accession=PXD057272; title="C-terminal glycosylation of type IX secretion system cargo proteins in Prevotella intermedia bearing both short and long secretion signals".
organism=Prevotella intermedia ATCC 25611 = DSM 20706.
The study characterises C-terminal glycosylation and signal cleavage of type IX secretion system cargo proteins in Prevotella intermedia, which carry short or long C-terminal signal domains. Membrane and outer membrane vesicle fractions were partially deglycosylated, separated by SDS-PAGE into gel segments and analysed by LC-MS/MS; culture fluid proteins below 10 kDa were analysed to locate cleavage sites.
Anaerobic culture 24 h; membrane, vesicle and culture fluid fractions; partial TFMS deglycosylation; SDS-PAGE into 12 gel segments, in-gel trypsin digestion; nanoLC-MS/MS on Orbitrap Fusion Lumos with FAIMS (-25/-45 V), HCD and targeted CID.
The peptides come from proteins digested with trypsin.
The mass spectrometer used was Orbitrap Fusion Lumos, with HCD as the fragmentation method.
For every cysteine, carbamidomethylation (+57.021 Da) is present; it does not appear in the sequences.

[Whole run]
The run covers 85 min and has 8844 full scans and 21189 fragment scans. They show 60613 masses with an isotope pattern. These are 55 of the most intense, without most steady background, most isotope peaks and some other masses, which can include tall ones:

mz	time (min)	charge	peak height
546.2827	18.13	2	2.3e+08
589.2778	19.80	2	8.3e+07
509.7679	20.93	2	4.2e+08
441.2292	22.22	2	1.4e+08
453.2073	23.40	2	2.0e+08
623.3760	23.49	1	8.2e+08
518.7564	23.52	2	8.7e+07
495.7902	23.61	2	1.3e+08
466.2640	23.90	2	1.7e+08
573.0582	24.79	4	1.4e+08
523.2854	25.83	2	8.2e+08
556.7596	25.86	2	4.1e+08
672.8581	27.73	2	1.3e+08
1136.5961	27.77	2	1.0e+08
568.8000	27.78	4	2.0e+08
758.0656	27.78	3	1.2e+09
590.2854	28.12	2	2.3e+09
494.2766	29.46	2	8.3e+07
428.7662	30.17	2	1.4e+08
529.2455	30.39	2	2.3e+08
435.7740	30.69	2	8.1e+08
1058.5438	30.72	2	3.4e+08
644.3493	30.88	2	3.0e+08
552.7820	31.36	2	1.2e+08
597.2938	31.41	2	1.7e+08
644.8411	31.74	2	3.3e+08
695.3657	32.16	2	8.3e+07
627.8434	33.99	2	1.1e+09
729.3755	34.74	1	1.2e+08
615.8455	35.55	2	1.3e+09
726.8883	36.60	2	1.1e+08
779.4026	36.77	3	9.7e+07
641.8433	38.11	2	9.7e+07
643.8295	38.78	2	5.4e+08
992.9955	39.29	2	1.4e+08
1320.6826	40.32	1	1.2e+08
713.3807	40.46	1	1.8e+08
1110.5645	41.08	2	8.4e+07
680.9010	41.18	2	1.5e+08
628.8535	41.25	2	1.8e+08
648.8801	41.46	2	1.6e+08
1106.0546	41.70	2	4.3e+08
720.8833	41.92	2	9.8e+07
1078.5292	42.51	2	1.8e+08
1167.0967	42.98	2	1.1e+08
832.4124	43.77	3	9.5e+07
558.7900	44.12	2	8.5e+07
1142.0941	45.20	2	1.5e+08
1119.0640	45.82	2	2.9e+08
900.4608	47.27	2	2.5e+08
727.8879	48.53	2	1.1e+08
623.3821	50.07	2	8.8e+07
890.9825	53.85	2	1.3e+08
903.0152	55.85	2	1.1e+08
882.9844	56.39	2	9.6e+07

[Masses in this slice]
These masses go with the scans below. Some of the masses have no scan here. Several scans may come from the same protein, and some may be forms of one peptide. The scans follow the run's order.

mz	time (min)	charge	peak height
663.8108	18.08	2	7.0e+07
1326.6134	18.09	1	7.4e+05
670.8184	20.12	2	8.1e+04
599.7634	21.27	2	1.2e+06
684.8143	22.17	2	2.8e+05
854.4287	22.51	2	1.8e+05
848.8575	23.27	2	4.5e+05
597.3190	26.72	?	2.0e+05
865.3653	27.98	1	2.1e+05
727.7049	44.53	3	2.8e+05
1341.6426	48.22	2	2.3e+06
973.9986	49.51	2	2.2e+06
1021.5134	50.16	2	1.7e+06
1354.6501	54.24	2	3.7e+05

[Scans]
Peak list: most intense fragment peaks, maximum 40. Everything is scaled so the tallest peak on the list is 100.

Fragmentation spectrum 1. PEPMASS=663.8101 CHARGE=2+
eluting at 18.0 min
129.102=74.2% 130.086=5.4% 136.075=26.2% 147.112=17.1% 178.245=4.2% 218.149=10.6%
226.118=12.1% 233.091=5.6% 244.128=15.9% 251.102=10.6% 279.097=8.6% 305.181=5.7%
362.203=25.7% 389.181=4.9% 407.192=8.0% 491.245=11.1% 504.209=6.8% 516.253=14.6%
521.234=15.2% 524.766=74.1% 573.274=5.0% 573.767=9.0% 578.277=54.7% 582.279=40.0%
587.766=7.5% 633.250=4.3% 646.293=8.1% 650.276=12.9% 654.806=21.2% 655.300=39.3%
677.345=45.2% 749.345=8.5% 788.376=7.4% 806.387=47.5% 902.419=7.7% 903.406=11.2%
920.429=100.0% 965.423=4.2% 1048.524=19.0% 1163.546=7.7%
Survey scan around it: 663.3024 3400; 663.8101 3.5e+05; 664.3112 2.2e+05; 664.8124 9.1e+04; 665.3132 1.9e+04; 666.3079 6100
Interpreted peaks: 147.112: y1+ +K; 218.149: y2+ +A; 305.181: y3+ +S; 362.203: y4+ +G; 491.245: y5+ +E; 578.277: y6+ +S; 677.345: y7+ +V; 806.387: y8+ +E; 920.429: y9+ +N; 1048.524: y10+ +K; 524.766: y10++; 1163.546: y11+ +D; 582.279: y11++; 279.097: b2+ +YD; 407.192: b3+ +K; 521.234: b4+ +N; 650.276: b5+ +E; 749.345: b6+ +V; 965.423: b8+ +SE; 129.102: y1-H2O+; 130.086: y1-NH3+; 788.376: y8-H2O+; 902.419: y9-H2O+; 903.406: y9-NH3+; 516.253: y10-NH3++; 573.274: y11-H2O++; 573.767: y11-NH3++; 389.181: b3-H2O+; 504.209: b4-NH3+; 633.250: b5-NH3+; 251.102: a2+; 654.806: parent-H2O++; 655.300: parent-NH3++; 244.128: int(DK); 136.075: imm Y
Proposed peptide: YDKNEVSEGSAK
Certainty: very strong
Other contenders: none
Protein: a variant or close relative of PorT family protein (CTI18_05610, A0A2G8IBC9)

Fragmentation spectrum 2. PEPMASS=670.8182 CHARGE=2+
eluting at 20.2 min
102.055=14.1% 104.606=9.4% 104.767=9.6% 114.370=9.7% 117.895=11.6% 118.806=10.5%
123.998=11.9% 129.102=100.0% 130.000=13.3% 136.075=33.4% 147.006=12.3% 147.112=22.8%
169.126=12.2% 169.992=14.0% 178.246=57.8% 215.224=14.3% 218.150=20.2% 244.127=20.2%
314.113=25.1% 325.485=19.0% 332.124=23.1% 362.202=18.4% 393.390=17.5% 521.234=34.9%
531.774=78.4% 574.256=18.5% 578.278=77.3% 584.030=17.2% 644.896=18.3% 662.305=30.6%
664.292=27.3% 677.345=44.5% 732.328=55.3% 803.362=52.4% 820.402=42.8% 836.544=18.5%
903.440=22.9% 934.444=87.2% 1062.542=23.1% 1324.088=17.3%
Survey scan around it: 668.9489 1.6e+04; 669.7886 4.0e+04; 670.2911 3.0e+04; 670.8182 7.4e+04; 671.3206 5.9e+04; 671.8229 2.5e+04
Against scan 1, this peptide measures about 14.02 Da heavier. Shared peaks include that scan's b4+, y1+, y2+, y4+, y6+ and y7+. Moved by the same mass, divided by the ion's charge: that scan's b5+ to 664.292, y8+ to 820.402, y9+ to 934.444, y10+ to 1062.542, y10++ to 531.774.
Interpreted peaks: 147.112: y1+ +K; 218.150: y2+ +A; 362.202: y4+ +GS; 578.278: y6+ +SE; 677.345: y7+ +V; 820.402: y8+ +E(me); 934.444: y9+ +N; 1062.542: y10+ +K; 531.774: y10++; 521.234: b4+; 664.292: b5+ +E(me); 129.102: y1-H2O+; 662.305: parent-NH3++; 244.127: int(DK); 102.055: imm E; 136.075: imm Y
Proposed peptide: YDKNE(me)VSEGSAK
Certainty: strong
Other contenders: none
Protein: a variant or close relative of PorT family protein (CTI18_05610, A0A2G8IBC9)

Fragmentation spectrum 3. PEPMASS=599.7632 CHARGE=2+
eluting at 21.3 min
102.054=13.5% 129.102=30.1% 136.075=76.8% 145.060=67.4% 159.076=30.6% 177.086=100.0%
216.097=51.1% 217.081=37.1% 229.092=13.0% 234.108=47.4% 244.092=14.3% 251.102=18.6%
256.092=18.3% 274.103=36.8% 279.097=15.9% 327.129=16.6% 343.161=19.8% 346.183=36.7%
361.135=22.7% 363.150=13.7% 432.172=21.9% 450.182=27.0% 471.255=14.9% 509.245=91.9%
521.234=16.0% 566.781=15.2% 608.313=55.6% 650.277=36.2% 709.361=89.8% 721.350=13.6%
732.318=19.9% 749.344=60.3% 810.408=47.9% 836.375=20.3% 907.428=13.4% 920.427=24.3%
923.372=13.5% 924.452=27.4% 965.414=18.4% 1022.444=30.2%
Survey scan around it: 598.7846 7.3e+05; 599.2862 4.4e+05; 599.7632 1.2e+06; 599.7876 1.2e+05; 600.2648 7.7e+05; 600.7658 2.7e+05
Relative to scan 1, this peptide measures about 128.09 Da lighter. Shared peaks include that scan's b2+, b4+, b5+, b6+ and b8+. Shifted by that mass: scan 1's y3+ to 177.086 (y2+ here), y4+ to 234.108 (y3+ here), y5+ to 363.150 (y4+ here), y6+ to 450.182 (y5+ here), y10+ to 920.427 (y9+ here).
Interpreted peaks: 177.086: y2+ +SA; 234.108: y3+ +G; 363.150: y4+ +E; 450.182: y5+ +S; 920.427: y9+; 279.097: b2+ +YD; 521.234: b4+ +KN; 650.277: b5+ +E; 749.344: b6+ +V; 836.375: b7+ +S; 965.414: b8+ +E; 1022.444: b9+ +G; 159.076: y2-H2O+; 216.097: y3-H2O+; 432.172: y5-H2O+; 732.318: b6-NH3+; 251.102: a2+; 721.350: a6+; 145.060: int(GS); 217.081: int(SE); 244.092: int(NE); 256.092: int(SEG-H2O); 274.103: int(SEG); 343.161: int(NEV); 361.135: int(SEGS); 471.255: int(KNEV); 102.054: imm E; 136.075: imm Y
Proposed peptide: YDKNEVSEGSA
Certainty: very strong
Other contenders: none
Protein: a variant or close relative of PorT family protein (CTI18_05610, A0A2G8IBC9)

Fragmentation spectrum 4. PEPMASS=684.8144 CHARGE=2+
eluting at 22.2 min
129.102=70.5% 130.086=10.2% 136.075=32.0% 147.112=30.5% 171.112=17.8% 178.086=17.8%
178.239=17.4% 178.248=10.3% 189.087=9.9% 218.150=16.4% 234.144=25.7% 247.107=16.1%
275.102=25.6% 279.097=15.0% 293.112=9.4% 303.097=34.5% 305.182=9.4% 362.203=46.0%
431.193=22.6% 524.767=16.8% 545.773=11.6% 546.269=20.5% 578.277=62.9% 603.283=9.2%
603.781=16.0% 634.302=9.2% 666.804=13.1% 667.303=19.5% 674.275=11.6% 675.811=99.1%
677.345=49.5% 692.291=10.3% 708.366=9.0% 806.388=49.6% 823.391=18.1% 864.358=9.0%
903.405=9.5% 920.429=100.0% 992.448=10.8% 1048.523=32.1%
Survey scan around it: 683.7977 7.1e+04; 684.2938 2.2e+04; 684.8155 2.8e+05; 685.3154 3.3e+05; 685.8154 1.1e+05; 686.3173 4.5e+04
Relative to scan 1, the neutral mass is about 42.01 Da heavier. Shared peaks include scan 1's y3+, y4+, y6+, y7+, y8+, y9+, y10+ and y10++. Shifted by that mass: that scan's b5+ to 692.291.
Interpreted peaks: 147.112: y1+ +K; 218.150: y2+ +A; 305.182: y3+ +S; 362.203: y4+ +G; 578.277: y6+ +SE; 677.345: y7+ +V; 806.388: y8+ +E; 920.429: y9+ +N; 1048.523: y10+ +K; 524.767: y10++; 692.291: b5+; 129.102: y1-H2O+; 130.086: y1-NH3+; 903.405: y9-NH3+; 303.097: b2-H2O+; 431.193: b3-H2O+; 674.275: b5-H2O+; 178.086: a1+; 293.112: a2+; 675.811: parent-H2O++; 136.075: imm Y
Proposed peptide: (ac)-YDKNEVSEGSAK
Certainty: weak
Other contenders: YDK(ac)NEVSEGSAK - very weak
Protein: a variant or close relative of PorT family protein (CTI18_05610, A0A2G8IBC9)

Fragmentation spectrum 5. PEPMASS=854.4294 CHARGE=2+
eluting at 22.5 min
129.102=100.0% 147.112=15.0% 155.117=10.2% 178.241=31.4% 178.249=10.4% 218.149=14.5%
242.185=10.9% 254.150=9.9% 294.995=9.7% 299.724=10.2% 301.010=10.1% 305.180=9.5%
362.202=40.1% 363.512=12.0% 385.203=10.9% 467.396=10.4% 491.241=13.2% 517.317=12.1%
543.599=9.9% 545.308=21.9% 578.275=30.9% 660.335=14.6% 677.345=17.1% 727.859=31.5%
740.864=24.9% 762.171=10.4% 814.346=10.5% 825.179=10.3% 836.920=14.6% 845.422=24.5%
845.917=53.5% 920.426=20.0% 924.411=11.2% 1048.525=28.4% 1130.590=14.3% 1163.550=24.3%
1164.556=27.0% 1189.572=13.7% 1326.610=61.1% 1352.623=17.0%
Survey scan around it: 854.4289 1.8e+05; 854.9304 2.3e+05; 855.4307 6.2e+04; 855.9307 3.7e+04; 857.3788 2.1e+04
Compared with scan 1, the neutral mass is about 381.24 Da heavier. Recurring here: scan 1's y3+, y4+, y5+, y6+, y7+, y9+, y10+ and y11+. Shifted by that mass: that scan's b2+ to 660.335 (b6+ here), b6+ to 1130.590 (b10+ here).
Interpreted peaks: 147.112: y1+ +K; 218.149: y2+ +A; 305.180: y3+ +S; 362.202: y4+ +G; 491.241: y5+ +E; 578.275: y6+ +S; 677.345: y7+ +V; 920.426: y9+ +NE; 1048.525: y10+ +K; 1163.550: y11+ +D; 1326.610: y12+ +Y; 727.859: y13++ +K; 254.150: b3+ +(+26)-GGI; 545.308: b5+ +KY; 660.335: b6+ +D; 1130.590: b10+; 129.102: y1-H2O+; 845.422: parent-H2O++; 845.917: parent-NH3++; 242.185: int(IK); 1164.556: y11+ M+1
Proposed peptide: (+26)-GGIKYDKNEVSEGSAK
Certainty: strong
Other contenders: none
Protein: a variant or close relative of PorT family protein (CTI18_05610, A0A2G8IBC9)

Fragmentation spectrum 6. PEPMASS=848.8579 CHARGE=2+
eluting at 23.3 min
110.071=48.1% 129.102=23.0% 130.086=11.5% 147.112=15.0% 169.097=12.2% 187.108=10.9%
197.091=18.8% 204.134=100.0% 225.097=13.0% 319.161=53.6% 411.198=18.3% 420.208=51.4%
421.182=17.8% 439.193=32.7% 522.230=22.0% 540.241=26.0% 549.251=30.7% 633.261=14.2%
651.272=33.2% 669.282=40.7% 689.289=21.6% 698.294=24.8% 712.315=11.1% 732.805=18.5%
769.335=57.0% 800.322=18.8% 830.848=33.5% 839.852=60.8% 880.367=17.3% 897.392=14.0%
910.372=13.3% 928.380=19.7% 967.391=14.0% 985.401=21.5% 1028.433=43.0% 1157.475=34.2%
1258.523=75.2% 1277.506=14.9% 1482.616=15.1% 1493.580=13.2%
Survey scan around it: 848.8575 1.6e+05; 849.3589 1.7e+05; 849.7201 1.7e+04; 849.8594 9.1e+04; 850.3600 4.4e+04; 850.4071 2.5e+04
Interpreted peaks: 147.112: y1+ +K; 204.134: y2+ +G; 319.161: y3+ +D; 420.208: y4+ +T; 549.251: y5+ +E; 712.315: y6+ +Y; 985.401: b9+; 1277.506: b11+ +YE; 1493.580: b13+ +TD; 129.102: y1-H2O+; 130.086: y1-NH3+; 187.108: y2-NH3+; 967.391: b9-H2O+; 839.852: parent-H2O++; 411.198: int(TAHT); 439.193: int(AHTE); 110.071: imm H
Proposed peptide: ATAHTEMQDYETDGK
Certainty: strong
Other contenders: none
Protein: a variant or close relative of PorT family protein (CTI18_05610, A0A2G8IBC9)

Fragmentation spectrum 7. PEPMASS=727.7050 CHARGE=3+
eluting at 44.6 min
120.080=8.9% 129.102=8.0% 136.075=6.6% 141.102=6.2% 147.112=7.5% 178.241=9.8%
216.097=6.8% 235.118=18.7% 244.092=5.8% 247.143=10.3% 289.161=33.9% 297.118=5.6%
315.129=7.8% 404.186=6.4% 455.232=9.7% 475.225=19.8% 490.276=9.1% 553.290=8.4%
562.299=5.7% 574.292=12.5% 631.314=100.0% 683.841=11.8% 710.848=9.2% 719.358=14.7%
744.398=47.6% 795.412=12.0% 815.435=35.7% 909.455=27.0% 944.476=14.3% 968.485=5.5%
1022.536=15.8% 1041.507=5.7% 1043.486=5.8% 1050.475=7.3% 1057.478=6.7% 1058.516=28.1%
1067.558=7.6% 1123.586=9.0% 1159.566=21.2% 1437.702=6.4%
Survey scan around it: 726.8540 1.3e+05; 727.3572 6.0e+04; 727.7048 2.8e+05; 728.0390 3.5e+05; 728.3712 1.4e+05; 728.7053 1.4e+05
Interpreted peaks: 289.161: y2+ +NR; 404.186: y3+ +D; 475.225: y4+ +A; 574.292: y5+ +V; 631.314: y6+ +G; 744.398: y7+ +I; 815.435: y8+ +A; 944.476: y9+ +E; 1058.516: y10+ +N; 1159.566: y11+ +T; 235.118: b2+ +PH; 490.276: b5+ +VGV; 795.412: b8+ +SFA; 909.455: b9+ +N; 455.232: b9++; 1022.536: b10+ +L; 1123.586: b11+ +T; 562.299: b11++; 683.841: b13++ +NE; 1437.702: b14+ +A; 719.358: b14++; 553.290: b11-H2O++; 710.848: b14-NH3++; 216.097: int(TN); 244.092: int(NE); 297.118: int(NEA-H2O); 315.129: int(NEA); 120.080: imm F
Proposed peptide: PHVGVSFANLTNEAIGVADNR
Certainty: very strong
Other contenders: none
Protein: PorT family protein (CTI18_05610, A0A2G8IBC9)

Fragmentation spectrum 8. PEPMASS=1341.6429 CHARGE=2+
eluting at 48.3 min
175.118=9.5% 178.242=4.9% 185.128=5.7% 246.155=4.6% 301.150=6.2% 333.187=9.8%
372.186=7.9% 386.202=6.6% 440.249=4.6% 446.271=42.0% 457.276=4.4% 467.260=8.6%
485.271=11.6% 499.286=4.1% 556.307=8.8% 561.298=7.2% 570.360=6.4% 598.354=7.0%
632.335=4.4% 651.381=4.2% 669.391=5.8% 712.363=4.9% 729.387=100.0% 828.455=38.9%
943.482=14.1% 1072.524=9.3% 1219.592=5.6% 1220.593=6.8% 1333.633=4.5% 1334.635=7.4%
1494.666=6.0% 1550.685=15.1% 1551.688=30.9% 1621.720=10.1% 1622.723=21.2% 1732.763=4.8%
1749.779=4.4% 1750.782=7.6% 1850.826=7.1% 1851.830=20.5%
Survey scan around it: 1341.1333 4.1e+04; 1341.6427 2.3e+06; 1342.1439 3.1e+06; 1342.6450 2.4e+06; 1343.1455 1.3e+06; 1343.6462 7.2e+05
Interpreted peaks: 175.118: y1+ +R; 246.155: y2+ +A; 333.187: y3+ +S; 446.271: y4+ +L; 561.298: y5+ +D; 632.335: y6+ +A; 729.387: y7+ +P; 828.455: y8+ +V; 943.482: y9+ +D; 1072.524: y10+ +E; 1219.592: y11+ +F; 1333.633: y12+ +N; 1550.685: y14+ +GC; 1621.720: y15+ +A; 1749.779: y16+ +Q; 1850.826: y17+ +T; 185.128: b2+ +LA; 499.286: b6+; 598.354: b7+ +V; 669.391: b8+ +A; 712.363: y7-NH3+; 1732.763: y16-NH3+; 651.381: b8-H2O+; 570.360: a7+; 301.150: int(TQA); 1220.593: y11+ M+1; 1750.782: y16+ M+1
Proposed peptide: LALSGGVAYTQAGCNFEDVPADLSAR
Certainty: very strong
Other contenders: none
Protein: PorT family protein (CTI18_05610, A0A2G8IBC9)

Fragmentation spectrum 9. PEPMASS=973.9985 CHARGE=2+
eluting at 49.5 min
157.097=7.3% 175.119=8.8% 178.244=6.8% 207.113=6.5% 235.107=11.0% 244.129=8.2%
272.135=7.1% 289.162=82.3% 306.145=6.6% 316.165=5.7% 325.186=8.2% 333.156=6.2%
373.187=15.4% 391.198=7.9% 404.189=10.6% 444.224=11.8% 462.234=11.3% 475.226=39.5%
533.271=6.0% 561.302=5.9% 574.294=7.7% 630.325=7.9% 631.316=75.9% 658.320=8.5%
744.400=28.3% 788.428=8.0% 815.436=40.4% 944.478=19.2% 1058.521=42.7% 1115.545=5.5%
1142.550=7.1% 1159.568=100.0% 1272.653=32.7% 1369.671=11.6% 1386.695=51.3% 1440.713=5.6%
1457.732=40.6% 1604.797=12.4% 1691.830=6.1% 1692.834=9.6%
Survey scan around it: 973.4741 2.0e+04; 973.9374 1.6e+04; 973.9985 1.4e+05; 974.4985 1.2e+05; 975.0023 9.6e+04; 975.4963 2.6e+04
Against scan 7, the neutral mass is about 234.11 Da lighter. Recurring here: that scan's y4+, y5+, y6+, y7+, y8+, y9+, y10+ and y11+. Shifted by that mass: that scan's b8+ to 561.302 (b6+ here), b10+ to 788.428 (b8+ here).
Interpreted peaks: 175.119: y1+ +R; 289.162: y2+ +N; 404.189: y3+ +D; 475.226: y4+ +A; 574.294: y5+ +V; 631.316: y6+ +G; 744.400: y7+ +I; 815.436: y8+ +A; 944.478: y9+ +E; 1058.521: y10+ +N; 1159.568: y11+ +T; 1272.653: y12+ +L; 1386.695: y13+ +N; 1457.732: y14+ +A; 1604.797: y15+ +F; 1691.830: y16+ +S; 157.097: b2+ +VG; 561.302: b6+; 788.428: b8+ +NL; 272.135: y2-NH3+; 1142.550: y11-NH3+; 1369.671: y13-NH3+; 1440.713: y14-NH3+; 325.186: b4-H2O+; 658.320: b7-NH3+; 1115.545: b11-NH3+; 207.113: int(SF-CO); 235.107: int(SF); 244.129: int(GVS); 306.145: int(SFA); 333.156: int(FAN); 391.198: int(GVSF); 1692.834: y16+ M+1
Proposed peptide: VGVSFANLTNEAIGVADNR
Certainty: very strong
Other contenders: none
Protein: PorT family protein (CTI18_05610, A0A2G8IBC9)

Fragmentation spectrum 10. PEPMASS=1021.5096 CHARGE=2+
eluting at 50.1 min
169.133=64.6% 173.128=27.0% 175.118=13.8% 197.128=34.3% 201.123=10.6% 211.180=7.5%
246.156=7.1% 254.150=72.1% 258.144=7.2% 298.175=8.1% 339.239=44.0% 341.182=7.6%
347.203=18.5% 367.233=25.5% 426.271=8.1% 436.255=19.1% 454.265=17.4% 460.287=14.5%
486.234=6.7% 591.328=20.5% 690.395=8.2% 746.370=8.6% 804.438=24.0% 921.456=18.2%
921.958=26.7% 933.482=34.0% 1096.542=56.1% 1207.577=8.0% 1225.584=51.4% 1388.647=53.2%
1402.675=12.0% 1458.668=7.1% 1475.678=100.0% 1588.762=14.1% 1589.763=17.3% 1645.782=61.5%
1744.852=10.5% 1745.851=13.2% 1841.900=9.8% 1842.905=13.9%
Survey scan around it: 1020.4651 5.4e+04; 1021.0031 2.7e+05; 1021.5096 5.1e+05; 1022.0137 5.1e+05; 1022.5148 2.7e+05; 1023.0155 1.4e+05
Interpreted peaks: 175.118: y1+ +R; 246.156: y2+ +A; 347.203: y3+ +T; 460.287: y4+ +L; 591.328: y5+ +M; 690.395: y6+ +V; 804.438: y7+ +N; 933.482: y8+ +E; 1096.542: y9+ +Y; 1225.584: y10+ +E; 1388.647: y11+ +Y; 1475.678: y12+ +S; 1588.762: y13+ +I; 1645.782: y14+ +G; 1744.852: y15+ +V; 1841.900: y16+ +P; 921.456: y16++; 201.123: b2+ +SI; 298.175: b3+ +P; 454.265: b5+ +VG; 1207.577: y10-H2O+; 436.255: b5-H2O+; 173.128: a2+; 426.271: a5+; 169.133: int(PV-CO); 197.128: int(PV); 254.150: int(PVG); 258.144: int(GIS); 367.233: int(IPVG); 921.958: y16++ M+1; 1589.763: y13+ M+1; 1745.851: y15+ M+1; 1842.905: y16+ M+1
Proposed peptide: SIPVGISYEYENVMLTAR
Certainty: strong
Other contenders: none
Protein: a variant or close relative of PorT family protein (CTI18_05610, A0A2G8IBC9)

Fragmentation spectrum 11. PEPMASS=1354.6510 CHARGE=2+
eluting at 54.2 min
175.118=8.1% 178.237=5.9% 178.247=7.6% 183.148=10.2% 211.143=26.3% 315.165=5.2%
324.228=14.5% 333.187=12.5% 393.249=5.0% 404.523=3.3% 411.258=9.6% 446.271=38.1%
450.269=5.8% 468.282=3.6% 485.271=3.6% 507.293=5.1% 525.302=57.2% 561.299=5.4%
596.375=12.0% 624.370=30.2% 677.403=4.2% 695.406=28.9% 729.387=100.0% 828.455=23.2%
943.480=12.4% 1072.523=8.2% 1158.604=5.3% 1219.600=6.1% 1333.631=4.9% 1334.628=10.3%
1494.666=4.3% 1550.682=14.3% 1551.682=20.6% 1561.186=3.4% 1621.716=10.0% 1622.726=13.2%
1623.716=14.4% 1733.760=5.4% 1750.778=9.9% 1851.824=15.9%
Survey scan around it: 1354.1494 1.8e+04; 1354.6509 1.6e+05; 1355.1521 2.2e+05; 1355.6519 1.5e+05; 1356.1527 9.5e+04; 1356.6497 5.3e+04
Compared with scan 8, the neutral mass is about 26.02 Da heavier. Recurring here: that scan's y7+, y8+, y9+, y10+, y11+, y12+, y14+ and y15+. Moved by the same mass: that scan's b2+ to 211.143, b6+ to 525.302, b7+ to 624.370, b8+ to 695.406.
Interpreted peaks: 175.118: y1+ +R; 333.187: y3+ +SA; 446.271: y4+ +L; 561.299: y5+ +D; 729.387: y7+ +PA; 828.455: y8+ +V; 943.480: y9+ +D; 1072.523: y10+ +E; 1219.600: y11+ +F; 1333.631: y12+ +N; 1550.682: y14+ +GC; 1621.716: y15+ +A; 211.143: b2+ +(+26)-LA; 324.228: b3+ +L; 411.258: b4+ +S; 468.282: b5+ +G; 525.302: b6+ +G; 624.370: b7+ +V; 695.406: b8+ +A; 1158.604: b12+; 393.249: b4-H2O+; 450.269: b5-H2O+; 507.293: b6-H2O+; 677.403: b8-H2O+; 183.148: a2+; 596.375: a7+; 315.165: int(LSGG); 1551.682: y14+ M+1; 1622.726: y15+ M+1; 1623.716: y15+ M+2
Proposed peptide: (+26)-LALSGGVAYTQAGCNFEDVPADLSAR
Certainty: strong
Other contenders: none
Protein: PorT family protein (CTI18_05610, A0A2G8IBC9)

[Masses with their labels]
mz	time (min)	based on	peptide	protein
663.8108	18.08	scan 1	YDKNEVSEGSAK	a variant or close relative of PorT family protein (A0A2G8IBC9)
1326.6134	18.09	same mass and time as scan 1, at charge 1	YDKNEVSEGSAK	a variant or close relative of PorT family protein (A0A2G8IBC9)
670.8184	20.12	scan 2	YDKNE(me)VSEGSAK	a variant or close relative of PorT family protein (A0A2G8IBC9)
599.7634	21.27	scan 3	YDKNEVSEGSA	a variant or close relative of PorT family protein (A0A2G8IBC9)
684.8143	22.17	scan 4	(ac)-YDKNEVSEGSAK (site uncertain)	a variant or close relative of PorT family protein (A0A2G8IBC9)
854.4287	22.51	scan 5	(+26)-GGIKYDKNEVSEGSAK	a variant or close relative of PorT family protein (A0A2G8IBC9)
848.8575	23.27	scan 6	ATAHTEMQDYETDGK	a variant or close relative of PorT family protein (A0A2G8IBC9)
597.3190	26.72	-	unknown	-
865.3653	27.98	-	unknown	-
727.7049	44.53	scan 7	PHVGVSFANLTNEAIGVADNR	PorT family protein (A0A2G8IBC9)
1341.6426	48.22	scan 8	LALSGGVAYTQAGCNFEDVPADLSAR	PorT family protein (A0A2G8IBC9)
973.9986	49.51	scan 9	VGVSFANLTNEAIGVADNR	PorT family protein (A0A2G8IBC9)
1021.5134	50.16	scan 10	SIPVGISYEYENVMLTAR	a variant or close relative of PorT family protein (A0A2G8IBC9)
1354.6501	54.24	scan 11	(+26)-LALSGGVAYTQAGCNFEDVPADLSAR	PorT family protein (A0A2G8IBC9)

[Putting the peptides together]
- Scans 1, 2, 3, 4, 5, 6, 7, 8, 9, 10 and 11: 8 peptides of PorT family protein (CTI18_05610, A0A2G8IBC9) or of its close relatives.